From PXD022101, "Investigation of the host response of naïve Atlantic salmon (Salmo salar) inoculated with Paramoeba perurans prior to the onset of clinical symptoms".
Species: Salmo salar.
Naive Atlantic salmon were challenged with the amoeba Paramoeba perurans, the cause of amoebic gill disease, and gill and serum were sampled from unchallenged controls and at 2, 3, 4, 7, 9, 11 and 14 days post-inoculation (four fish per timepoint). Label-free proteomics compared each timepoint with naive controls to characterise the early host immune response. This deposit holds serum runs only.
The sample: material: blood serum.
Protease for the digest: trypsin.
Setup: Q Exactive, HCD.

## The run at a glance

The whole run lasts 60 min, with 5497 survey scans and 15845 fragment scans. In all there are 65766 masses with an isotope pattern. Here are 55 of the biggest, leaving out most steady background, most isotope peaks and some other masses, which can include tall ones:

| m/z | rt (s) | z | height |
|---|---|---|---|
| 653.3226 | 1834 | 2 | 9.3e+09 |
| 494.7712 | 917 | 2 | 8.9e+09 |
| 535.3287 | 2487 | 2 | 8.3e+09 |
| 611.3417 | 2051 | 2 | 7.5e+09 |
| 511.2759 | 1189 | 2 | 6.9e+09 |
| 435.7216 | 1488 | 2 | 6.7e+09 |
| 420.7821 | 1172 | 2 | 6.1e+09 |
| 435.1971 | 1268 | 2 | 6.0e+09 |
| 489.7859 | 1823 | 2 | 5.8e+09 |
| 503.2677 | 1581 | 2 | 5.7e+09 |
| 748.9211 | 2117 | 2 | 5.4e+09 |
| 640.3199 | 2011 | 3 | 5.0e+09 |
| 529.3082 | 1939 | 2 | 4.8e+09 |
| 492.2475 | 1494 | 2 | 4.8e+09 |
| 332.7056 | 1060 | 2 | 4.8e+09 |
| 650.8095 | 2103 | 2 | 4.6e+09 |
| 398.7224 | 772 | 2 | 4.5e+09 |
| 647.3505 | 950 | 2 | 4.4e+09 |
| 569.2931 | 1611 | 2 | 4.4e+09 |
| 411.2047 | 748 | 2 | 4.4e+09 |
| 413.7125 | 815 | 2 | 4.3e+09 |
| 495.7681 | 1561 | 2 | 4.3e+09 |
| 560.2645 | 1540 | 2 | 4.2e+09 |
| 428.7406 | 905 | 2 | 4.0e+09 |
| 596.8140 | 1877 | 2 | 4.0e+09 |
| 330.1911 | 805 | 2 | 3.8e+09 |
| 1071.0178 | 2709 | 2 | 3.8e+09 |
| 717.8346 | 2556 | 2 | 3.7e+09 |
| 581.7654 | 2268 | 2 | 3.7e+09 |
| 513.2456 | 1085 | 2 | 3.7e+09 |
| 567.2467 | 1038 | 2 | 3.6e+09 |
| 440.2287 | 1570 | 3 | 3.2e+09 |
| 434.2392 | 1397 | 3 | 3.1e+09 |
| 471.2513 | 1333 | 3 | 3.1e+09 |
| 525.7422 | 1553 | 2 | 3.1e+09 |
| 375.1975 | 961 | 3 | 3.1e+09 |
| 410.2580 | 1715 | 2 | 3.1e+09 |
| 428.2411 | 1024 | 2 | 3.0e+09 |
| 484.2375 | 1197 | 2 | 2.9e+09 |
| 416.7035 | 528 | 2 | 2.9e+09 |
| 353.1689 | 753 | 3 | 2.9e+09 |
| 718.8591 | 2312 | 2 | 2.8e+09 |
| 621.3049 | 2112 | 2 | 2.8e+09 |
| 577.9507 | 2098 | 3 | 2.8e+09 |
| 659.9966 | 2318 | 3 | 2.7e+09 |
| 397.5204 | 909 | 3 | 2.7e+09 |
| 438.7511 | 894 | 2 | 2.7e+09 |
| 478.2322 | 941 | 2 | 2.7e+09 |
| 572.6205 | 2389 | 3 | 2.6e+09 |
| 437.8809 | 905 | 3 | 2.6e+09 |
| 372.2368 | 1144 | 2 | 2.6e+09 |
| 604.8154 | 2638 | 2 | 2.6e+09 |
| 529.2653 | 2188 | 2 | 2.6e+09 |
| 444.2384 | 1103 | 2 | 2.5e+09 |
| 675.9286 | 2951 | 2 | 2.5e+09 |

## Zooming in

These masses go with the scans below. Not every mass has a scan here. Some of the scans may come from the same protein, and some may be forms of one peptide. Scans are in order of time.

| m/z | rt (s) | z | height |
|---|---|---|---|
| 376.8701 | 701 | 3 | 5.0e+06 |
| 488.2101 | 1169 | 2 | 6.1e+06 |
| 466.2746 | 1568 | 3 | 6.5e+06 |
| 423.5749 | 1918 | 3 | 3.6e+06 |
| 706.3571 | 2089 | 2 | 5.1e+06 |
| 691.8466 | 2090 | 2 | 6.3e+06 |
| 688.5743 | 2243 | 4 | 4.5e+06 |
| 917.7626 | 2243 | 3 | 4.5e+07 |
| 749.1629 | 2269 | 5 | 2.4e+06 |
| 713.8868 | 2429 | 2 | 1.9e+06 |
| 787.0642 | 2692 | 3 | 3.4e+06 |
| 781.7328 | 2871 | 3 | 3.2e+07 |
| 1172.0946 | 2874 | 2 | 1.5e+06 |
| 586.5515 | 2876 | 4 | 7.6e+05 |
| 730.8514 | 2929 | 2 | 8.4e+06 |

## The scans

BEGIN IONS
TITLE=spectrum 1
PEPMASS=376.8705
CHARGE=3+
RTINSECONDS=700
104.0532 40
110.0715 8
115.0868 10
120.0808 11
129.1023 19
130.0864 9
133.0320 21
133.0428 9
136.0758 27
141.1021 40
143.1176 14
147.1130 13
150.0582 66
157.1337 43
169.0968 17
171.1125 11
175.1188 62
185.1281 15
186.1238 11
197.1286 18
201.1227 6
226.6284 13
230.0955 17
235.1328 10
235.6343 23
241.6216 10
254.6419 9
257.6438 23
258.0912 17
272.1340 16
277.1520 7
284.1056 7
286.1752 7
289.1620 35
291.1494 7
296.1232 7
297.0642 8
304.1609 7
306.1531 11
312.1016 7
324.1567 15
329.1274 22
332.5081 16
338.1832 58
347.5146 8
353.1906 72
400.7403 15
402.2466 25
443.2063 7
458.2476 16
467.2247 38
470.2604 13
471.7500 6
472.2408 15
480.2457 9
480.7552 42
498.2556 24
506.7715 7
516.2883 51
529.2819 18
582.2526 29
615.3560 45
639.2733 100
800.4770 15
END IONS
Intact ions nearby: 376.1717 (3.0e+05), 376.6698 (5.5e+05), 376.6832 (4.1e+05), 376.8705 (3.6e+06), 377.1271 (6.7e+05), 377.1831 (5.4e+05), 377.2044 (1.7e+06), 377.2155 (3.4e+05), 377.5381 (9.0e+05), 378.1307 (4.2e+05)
Fragment annotation:
175.1188  y_1
289.1620  y_2
402.2466  y_3
516.2883  y_4
615.3560  y_5
800.4770  y_6
400.7403  y_6++
480.7552  y_7++
529.2819  y_8++
353.1906  y_8+++
169.0968  b_2
329.1274  b_3
272.1340  y_2-NH3
472.2408  y_7-NH3++
141.1021  a_2
443.2063  internal PC[+57.0215]K[+57.0215]
133.0428  imm. C(cam)
Best hit: APC[+57.0215]K[+57.0215]VNINR (90%)

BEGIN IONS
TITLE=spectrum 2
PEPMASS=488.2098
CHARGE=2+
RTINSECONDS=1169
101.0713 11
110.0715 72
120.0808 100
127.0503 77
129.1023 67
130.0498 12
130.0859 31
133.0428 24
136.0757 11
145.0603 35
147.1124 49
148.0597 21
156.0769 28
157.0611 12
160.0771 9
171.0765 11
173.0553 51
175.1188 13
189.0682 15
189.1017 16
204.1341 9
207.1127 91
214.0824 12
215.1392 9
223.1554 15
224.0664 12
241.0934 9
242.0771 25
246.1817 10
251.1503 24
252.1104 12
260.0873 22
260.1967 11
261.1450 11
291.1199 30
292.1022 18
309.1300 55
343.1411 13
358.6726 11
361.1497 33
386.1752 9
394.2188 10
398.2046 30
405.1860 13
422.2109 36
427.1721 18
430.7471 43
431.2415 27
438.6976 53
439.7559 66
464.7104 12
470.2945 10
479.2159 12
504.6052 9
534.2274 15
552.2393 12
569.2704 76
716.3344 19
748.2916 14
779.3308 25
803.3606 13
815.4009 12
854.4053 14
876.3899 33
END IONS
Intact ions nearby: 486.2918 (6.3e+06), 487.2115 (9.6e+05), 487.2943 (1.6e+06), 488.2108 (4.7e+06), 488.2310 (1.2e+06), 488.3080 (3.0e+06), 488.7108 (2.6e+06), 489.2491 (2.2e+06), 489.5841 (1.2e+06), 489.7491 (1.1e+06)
Fragment annotation:
148.0597  y_1
261.1450  y_2
398.2046  y_3
569.2704  y_5
716.3344  y_6
358.6726  y_6++
803.3606  y_7
173.0553  b_2
260.0873  b_3
130.0498  y_1-H2O
552.2393  y_5-NH3
242.0771  b_3-H2O
145.0603  a_2
479.2159  precursor-H2O++
309.1300  internal GNH
422.2109  internal GNHL
110.0715  imm. H
120.0808  imm. F
Best hit: GDSFGNHLE (99%)

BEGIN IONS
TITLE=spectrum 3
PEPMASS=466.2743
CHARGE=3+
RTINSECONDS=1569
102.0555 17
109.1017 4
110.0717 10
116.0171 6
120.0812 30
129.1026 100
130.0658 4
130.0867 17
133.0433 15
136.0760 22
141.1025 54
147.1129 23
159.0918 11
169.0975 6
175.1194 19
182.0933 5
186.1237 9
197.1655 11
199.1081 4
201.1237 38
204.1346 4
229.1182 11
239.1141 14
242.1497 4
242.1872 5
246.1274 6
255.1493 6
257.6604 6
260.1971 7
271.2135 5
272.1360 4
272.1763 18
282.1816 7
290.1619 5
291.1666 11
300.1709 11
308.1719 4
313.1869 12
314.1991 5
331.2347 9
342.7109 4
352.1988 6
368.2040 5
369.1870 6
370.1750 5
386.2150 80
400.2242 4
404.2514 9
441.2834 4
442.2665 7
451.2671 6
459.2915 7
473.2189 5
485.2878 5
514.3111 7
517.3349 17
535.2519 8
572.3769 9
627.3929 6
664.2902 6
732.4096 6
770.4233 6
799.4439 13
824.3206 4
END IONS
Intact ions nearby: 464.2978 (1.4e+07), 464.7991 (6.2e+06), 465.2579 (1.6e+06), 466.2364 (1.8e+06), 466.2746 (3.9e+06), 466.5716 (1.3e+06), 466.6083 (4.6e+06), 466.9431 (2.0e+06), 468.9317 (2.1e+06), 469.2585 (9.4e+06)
Fragment annotation:
175.1194  y_1
386.2150  y_3
514.3111  y_4
257.6604  y_4++
627.3929  y_5
314.1991  y_5++
799.4439  y_7
400.2242  y_7++
485.2878  b_3
770.4233  b_6
272.1360  y_2-NH3
368.2040  y_3-H2O
369.1870  y_3-NH3
282.1816  b_2-NH3
141.1025  b_2-H2O++
271.2135  a_2
159.0918  imm. W
Best hit: K[+57.0215]IWIGDLKPNR (65%) / [+57.0215]-KIWIGDLKPNR (5%)
The fragments leave the site open.

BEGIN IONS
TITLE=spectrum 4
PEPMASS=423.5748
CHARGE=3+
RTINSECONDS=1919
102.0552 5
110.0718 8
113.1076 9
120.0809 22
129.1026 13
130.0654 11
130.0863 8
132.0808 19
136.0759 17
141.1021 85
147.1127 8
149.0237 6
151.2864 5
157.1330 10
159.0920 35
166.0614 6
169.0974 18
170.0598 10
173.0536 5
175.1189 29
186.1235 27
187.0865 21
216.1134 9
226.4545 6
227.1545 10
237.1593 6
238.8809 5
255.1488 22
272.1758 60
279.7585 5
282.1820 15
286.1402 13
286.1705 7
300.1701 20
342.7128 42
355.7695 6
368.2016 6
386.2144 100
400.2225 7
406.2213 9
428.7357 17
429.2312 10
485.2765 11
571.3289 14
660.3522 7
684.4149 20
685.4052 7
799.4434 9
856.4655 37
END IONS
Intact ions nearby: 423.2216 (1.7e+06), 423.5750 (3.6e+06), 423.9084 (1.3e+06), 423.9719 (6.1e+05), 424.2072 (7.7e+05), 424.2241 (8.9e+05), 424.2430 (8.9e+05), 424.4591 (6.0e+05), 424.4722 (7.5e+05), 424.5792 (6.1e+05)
Fragment annotation:
175.1189  y_1
386.2144  y_3
571.3289  y_4
286.1705  y_4++
684.4149  y_5
342.7128  y_5++
799.4434  y_6
400.2225  y_6++
856.4655  y_7
428.7357  y_7++
485.2765  y_8++
300.1701  b_2
368.2016  y_3-H2O
272.1758  a_2
173.0536  internal GD
286.1402  internal IGD
159.0920  imm. W
Best hit: IWIGDLK[+57.0215]PNR (90%)

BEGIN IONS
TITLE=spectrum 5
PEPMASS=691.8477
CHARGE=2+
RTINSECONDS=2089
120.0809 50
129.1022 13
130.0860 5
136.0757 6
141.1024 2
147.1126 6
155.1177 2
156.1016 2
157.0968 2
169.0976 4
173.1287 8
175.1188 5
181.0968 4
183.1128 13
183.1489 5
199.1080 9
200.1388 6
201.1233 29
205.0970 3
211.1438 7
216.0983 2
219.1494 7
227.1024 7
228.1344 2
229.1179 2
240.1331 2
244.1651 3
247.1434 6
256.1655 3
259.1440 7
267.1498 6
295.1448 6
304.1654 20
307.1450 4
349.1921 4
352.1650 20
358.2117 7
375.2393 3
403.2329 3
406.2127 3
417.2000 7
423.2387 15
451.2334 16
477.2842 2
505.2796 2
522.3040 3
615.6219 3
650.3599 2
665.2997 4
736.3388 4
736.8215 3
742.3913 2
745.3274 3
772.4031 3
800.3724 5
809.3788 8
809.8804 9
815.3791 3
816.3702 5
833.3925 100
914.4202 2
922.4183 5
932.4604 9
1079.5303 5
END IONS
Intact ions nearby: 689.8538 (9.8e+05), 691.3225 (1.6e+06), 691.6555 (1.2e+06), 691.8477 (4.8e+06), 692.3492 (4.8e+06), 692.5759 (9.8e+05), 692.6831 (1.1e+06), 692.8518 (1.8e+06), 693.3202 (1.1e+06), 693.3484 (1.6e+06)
Fragment annotation:
175.1188  y_1
665.2997  y_6
736.3388  y_7
833.3925  y_8
417.2000  y_8++
932.4604  y_9
1079.5303  y_10
157.0968  b_2
304.1654  b_3
451.2334  b_4
815.3791  y_8-H2O
816.3702  y_8-NH3
129.1022  a_2
423.2387  a_4
141.1024  internal PA-CO
169.0976  internal PA
205.0970  internal GF
219.1494  internal FV-CO
240.1331  internal PAA
247.1434  internal FV
267.1498  internal FF-CO
295.1448  internal FF
352.1650  internal GFF
120.0809  imm. F
Best hit: VGFFVPAASC[+57.0215]TAR (99%)

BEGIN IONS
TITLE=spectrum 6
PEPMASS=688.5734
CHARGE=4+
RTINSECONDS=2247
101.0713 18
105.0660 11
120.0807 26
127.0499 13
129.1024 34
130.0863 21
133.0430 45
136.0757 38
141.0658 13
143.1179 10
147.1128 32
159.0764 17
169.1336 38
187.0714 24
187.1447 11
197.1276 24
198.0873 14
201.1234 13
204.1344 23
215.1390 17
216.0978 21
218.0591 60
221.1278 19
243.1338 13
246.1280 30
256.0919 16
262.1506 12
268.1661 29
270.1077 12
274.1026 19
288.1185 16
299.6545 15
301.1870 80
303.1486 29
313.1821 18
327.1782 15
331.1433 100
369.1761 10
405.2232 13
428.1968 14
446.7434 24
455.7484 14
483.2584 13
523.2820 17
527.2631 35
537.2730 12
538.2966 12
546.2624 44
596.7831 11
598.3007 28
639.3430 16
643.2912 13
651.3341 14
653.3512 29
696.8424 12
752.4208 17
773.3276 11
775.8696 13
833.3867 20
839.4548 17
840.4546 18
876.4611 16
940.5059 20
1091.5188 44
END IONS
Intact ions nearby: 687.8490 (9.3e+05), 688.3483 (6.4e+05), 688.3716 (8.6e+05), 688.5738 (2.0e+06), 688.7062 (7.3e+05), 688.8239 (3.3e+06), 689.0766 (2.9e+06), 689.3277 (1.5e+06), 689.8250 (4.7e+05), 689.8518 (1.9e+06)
Fragment annotation:
147.1128  y_1
204.1344  y_2
301.1870  y_3
1091.5188  y_9
546.2624  y_9++
596.7831  y_10++
696.8424  y_12++
833.3867  y_15++
218.0591  b_2
331.1433  b_3
428.1968  b_4
527.2631  b_5
598.3007  b_6
129.1024  y_1-H2O
130.0863  y_1-NH3
133.0430  a_1
303.1486  a_3
141.0658  internal AS-H2O
159.0764  internal AS
169.1336  internal PV-CO
187.1447  internal TL-CO
197.1276  internal PV
198.0873  internal SQ-H2O
201.1234  internal LS
215.1390  internal TL
216.0978  internal SQ
256.0919  internal DGT-H2O
268.1661  internal GIP
274.1026  internal DGT
483.2584  internal PVASQ
101.0713  imm. Q
120.0807  imm. F
Best hit: C[+57.0215]GIPVASQC[+57.0215]IDGTLSTPEC[+57.0215]FKEPGK (99%)

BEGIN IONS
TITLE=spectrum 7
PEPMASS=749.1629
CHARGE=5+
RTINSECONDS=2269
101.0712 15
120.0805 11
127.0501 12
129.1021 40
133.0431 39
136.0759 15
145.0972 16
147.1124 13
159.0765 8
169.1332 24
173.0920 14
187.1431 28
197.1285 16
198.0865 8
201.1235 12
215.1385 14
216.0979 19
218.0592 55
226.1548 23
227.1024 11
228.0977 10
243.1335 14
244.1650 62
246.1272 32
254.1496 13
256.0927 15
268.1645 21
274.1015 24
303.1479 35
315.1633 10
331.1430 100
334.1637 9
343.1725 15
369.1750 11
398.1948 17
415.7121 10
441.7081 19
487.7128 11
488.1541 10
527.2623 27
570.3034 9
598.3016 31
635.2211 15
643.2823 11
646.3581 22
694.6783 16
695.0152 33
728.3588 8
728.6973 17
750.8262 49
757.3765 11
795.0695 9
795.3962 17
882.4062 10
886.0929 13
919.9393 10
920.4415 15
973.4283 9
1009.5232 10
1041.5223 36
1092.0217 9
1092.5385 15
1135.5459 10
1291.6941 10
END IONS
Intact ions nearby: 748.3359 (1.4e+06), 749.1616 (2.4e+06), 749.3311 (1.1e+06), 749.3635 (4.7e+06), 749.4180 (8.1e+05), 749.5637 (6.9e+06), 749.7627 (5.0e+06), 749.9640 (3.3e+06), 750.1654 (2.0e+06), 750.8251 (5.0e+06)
Relative to scan 6, this peptide measures about 990.51 Da heavier. Shared peaks include that scan's b_2, b_3, b_5, b_6 and y_1. Moved by the same mass, divided by the ion's charge: that scan's y_3 to 1291.6941 (y_11 here), y_9++ to 1041.5223 (y_17++ here).
Fragment annotation:
147.1124  y_1
244.1650  y_2
1009.5232  y_8
1291.6941  y_11
646.3581  y_11++
1041.5223  y_17++
694.6783  y_17+++
728.3588  y_18+++
1135.5459  y_19++
757.3765  y_19+++
795.0695  y_20+++
886.0929  y_23+++
218.0592  b_2
331.1430  b_3
527.2623  b_5
598.3016  b_6
973.4283  b_9
129.1021  y_1-H2O
226.1548  y_2-H2O
133.0431  a_1
303.1479  a_3
570.3034  a_6
159.0765  internal AS
169.1332  internal PV-CO
187.1431  internal TL-CO
197.1285  internal PV
198.0865  internal SQ-H2O
201.1235  internal LS
215.1385  internal TL
216.0979  internal SQ
227.1024  internal PE
256.0927  internal DGT-H2O
268.1645  internal GIP
274.1015  internal DGT
643.2823  internal PVASQC[+57.0215]
101.0712  imm. Q
120.0805  imm. F
136.0759  imm. Y
695.0152  y_17+++ iso1
728.6973  y_18+++ iso1
Best hit: C[+57.0215]GIPVASQC[+57.0215]IDGTLSTPEC[+57.0215]FKEPGKMEYTLKPK (90%)

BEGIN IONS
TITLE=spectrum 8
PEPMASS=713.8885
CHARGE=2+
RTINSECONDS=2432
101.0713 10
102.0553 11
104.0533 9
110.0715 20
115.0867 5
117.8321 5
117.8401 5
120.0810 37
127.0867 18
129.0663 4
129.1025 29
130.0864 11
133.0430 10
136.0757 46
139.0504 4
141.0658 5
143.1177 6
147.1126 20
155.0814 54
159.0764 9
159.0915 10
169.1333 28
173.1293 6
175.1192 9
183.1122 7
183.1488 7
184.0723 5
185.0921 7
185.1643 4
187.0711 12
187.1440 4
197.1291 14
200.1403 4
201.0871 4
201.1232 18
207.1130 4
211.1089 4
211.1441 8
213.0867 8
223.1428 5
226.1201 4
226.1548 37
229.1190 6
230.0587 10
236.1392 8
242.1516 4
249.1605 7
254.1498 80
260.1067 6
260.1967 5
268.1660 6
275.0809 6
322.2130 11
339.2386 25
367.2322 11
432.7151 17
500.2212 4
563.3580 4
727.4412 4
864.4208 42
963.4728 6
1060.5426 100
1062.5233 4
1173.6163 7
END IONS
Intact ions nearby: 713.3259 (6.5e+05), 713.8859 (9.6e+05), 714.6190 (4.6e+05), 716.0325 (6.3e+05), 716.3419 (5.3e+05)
Fragment annotation:
175.1192  y_1
864.4208  y_8
432.7151  y_8++
1060.5426  y_10
1173.6163  y_11
155.0814  b_2
254.1498  b_3
367.2322  b_4
563.3580  b_6
236.1392  b_3-H2O
127.0867  a_2
226.1548  a_3
339.2386  a_4
169.1333  internal PV-CO
183.1488  internal LP-CO
197.1291  internal PV
201.0871  internal EA
211.1441  internal LP
102.0553  imm. E
120.0810  imm. F
Best hit: GPVLPVPGFSEATR (90%)

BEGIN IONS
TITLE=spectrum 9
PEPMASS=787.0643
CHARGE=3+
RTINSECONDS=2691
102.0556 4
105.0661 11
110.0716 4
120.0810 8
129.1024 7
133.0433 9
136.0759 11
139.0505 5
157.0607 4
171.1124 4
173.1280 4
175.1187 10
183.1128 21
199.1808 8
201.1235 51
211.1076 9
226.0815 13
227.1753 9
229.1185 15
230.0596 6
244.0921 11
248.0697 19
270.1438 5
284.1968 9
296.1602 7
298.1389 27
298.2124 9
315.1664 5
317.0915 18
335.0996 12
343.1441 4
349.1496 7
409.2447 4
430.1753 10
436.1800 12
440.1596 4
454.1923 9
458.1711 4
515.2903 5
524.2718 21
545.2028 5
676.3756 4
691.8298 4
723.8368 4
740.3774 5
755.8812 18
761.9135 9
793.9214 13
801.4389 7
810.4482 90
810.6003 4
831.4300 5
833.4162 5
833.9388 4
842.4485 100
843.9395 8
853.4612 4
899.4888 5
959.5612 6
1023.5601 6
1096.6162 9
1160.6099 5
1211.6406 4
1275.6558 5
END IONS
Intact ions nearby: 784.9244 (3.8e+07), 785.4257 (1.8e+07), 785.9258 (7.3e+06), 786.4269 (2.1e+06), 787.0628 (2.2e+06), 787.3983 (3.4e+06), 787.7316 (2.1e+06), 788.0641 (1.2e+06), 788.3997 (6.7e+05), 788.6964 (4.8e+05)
Fragment annotation:
175.1187  y_1
740.3774  y_6
853.4612  y_7
1023.5601  y_9
1275.6558  y_11
793.9214  y_14++
842.4485  y_15++
229.1185  b_2
676.3756  y_6-CH4SO
959.5612  y_9-CH4SO
810.4482  y_15-CH4SO++
833.9388  y_15-NH3++
211.1076  b_2-H2O
298.1389  b_3-H2O
458.1711  b_4-H2O
545.2028  b_5-H2O
102.0556  a_1
201.1235  a_2
284.1968  internal GII
296.1602  internal PPT
317.0915  internal SC[+57.0215]S-H2O
335.0996  internal SC[+57.0215]S
409.2447  internal IPPT
524.2718  internal PPTID
110.0716  imm. H
120.0810  imm. F
133.0433  imm. C(cam)
Best hit: EVSC[+57.0215]SIPPTIDHGIITFAVM[+15.9949]R (90%)

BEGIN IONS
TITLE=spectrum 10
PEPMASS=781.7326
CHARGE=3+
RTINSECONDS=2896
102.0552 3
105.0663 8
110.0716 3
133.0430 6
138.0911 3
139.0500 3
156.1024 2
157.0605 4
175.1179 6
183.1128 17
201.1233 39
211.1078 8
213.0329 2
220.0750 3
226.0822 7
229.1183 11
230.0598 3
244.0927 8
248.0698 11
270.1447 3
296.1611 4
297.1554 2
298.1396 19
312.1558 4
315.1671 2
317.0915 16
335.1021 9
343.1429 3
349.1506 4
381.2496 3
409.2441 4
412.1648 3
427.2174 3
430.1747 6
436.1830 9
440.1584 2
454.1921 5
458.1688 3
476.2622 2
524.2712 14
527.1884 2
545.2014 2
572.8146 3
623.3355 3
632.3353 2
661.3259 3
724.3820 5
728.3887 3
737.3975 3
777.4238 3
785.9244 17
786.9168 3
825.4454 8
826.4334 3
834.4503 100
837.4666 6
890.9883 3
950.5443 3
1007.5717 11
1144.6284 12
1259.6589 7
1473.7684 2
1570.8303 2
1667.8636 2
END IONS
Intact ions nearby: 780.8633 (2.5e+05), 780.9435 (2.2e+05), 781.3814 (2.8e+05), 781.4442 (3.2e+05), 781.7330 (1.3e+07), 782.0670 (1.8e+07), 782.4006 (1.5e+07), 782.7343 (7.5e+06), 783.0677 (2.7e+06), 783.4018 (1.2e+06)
Compared with scan 9, this peptide measures about 16.00 Da lighter. Shared peaks include that scan's b_2 and y_1. Moved by the same mass, divided by the ion's charge: scan 9's y_6 to 724.3820, y_7 to 837.4666, y_9 to 1007.5717, y_11 to 1259.6589, y_14++ to 785.9244.
Fragment annotation:
175.1179  y_1
476.2622  y_4
623.3355  y_5
724.3820  y_6
837.4666  y_7
950.5443  y_8
1007.5717  y_9
1144.6284  y_10
572.8146  y_10++
1259.6589  y_11
1473.7684  y_13
737.3975  y_13++
1570.8303  y_14
785.9244  y_14++
1667.8636  y_15
834.4503  y_15++
890.9883  y_16++
229.1183  b_2
728.3887  y_13-H2O++
777.4238  y_14-NH3++
825.4454  y_15-H2O++
211.1078  b_2-H2O
298.1396  b_3-H2O
458.1688  b_4-H2O
545.2014  b_5-H2O
102.0552  a_1
201.1233  a_2
220.0750  internal SC[+57.0215]-CO
230.0598  internal SC[+57.0215]-H2O
248.0698  internal SC[+57.0215]
296.1611  internal PPT
317.0915  internal SC[+57.0215]S-H2O
335.1021  internal SC[+57.0215]S
409.2441  internal IPPT
427.2174  internal PTID
524.2712  internal PPTID
661.3259  internal PPTIDH
110.0716  imm. H
133.0430  imm. C(cam)
Best hit: EVSC[+57.0215]SIPPTIDHGIITFAVMR (99%)

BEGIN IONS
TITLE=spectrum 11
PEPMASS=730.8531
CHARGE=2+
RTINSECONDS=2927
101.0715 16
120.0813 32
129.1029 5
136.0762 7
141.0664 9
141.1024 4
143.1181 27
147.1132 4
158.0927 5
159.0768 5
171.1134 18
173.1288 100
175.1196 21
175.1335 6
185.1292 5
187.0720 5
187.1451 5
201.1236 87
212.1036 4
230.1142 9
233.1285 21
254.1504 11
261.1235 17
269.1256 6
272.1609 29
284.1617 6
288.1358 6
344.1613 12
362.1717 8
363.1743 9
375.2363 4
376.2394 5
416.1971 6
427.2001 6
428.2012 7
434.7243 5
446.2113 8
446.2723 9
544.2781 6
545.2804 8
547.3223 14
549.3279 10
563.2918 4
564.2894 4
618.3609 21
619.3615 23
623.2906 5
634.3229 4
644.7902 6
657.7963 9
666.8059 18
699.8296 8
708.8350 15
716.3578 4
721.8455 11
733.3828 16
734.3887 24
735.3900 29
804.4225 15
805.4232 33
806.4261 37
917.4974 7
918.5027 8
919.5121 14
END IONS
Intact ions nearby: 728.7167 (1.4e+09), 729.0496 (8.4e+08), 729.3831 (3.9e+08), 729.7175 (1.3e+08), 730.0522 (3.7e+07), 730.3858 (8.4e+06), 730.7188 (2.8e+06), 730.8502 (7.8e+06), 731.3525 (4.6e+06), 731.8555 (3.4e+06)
Fragment annotation: none made
Best hit: no confident match

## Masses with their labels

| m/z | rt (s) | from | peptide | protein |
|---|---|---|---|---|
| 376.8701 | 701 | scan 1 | APC[+57.0215]K[+57.0215]VNINR | Beta-2-glycoprotein 1 (A0A1S3PIP9) |
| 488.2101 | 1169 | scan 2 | GDSFGNHLE | spp2 |
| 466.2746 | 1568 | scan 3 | K[+57.0215]IWIGDLKPNR (uncertain) | Beta-2-glycoprotein 1 (A0A1S3PIP9), if the peptide is right |
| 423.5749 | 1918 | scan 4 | IWIGDLK[+57.0215]PNR | Beta-2-glycoprotein 1 (A0A1S3PIP9) |
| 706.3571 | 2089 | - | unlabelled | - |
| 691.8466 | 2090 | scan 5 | VGFFVPAASC[+57.0215]TAR | spp2 |
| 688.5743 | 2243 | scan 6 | C[+57.0215]GIPVASQC[+57.0215]IDGTLSTPEC[+57.0215]FKEPGK | Beta-2-glycoprotein 1 (A0A1S3PIP9) |
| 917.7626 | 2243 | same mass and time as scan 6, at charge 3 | C[+57.0215]GIPVASQC[+57.0215]IDGTLSTPEC[+57.0215]FKEPGK | Beta-2-glycoprotein 1 (A0A1S3PIP9) |
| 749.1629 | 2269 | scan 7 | C[+57.0215]GIPVASQC[+57.0215]IDGTLSTPEC[+57.0215]FKEPGKMEYTLKPK | Beta-2-glycoprotein 1 (A0A1S3PIP9) |
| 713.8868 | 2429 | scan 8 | GPVLPVPGFSEATR | spp2 |
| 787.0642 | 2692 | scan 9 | EVSC[+57.0215]SIPPTIDHGIITFAVM[+15.9949]R | Beta-2-glycoprotein 1 (A0A1S3PIP9) |
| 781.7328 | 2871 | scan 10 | EVSC[+57.0215]SIPPTIDHGIITFAVMR | Beta-2-glycoprotein 1 (A0A1S3PIP9) |
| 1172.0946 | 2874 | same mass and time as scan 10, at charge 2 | EVSC[+57.0215]SIPPTIDHGIITFAVMR | Beta-2-glycoprotein 1 (A0A1S3PIP9) |
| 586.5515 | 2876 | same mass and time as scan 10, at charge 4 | EVSC[+57.0215]SIPPTIDHGIITFAVMR | Beta-2-glycoprotein 1 (A0A1S3PIP9) |
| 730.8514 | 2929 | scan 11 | unlabelled | - |

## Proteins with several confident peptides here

- Scans 1, 4, 6, 7, 9 and 10: 5 peptides of Beta-2-glycoprotein 1 (LOC106585643, A0A1S3PIP9). These scans cover residues 204-224, 264-272, 282-291 and 309-341 of its 356 residues. Scan 3 may belong here too.
- Scans 2, 5 and 8: 3 peptides of Secreted phosphoprotein 24 (spp2, Q710A1). These scans cover residues 98-110, 156-169 and 188-196 of its 196 residues.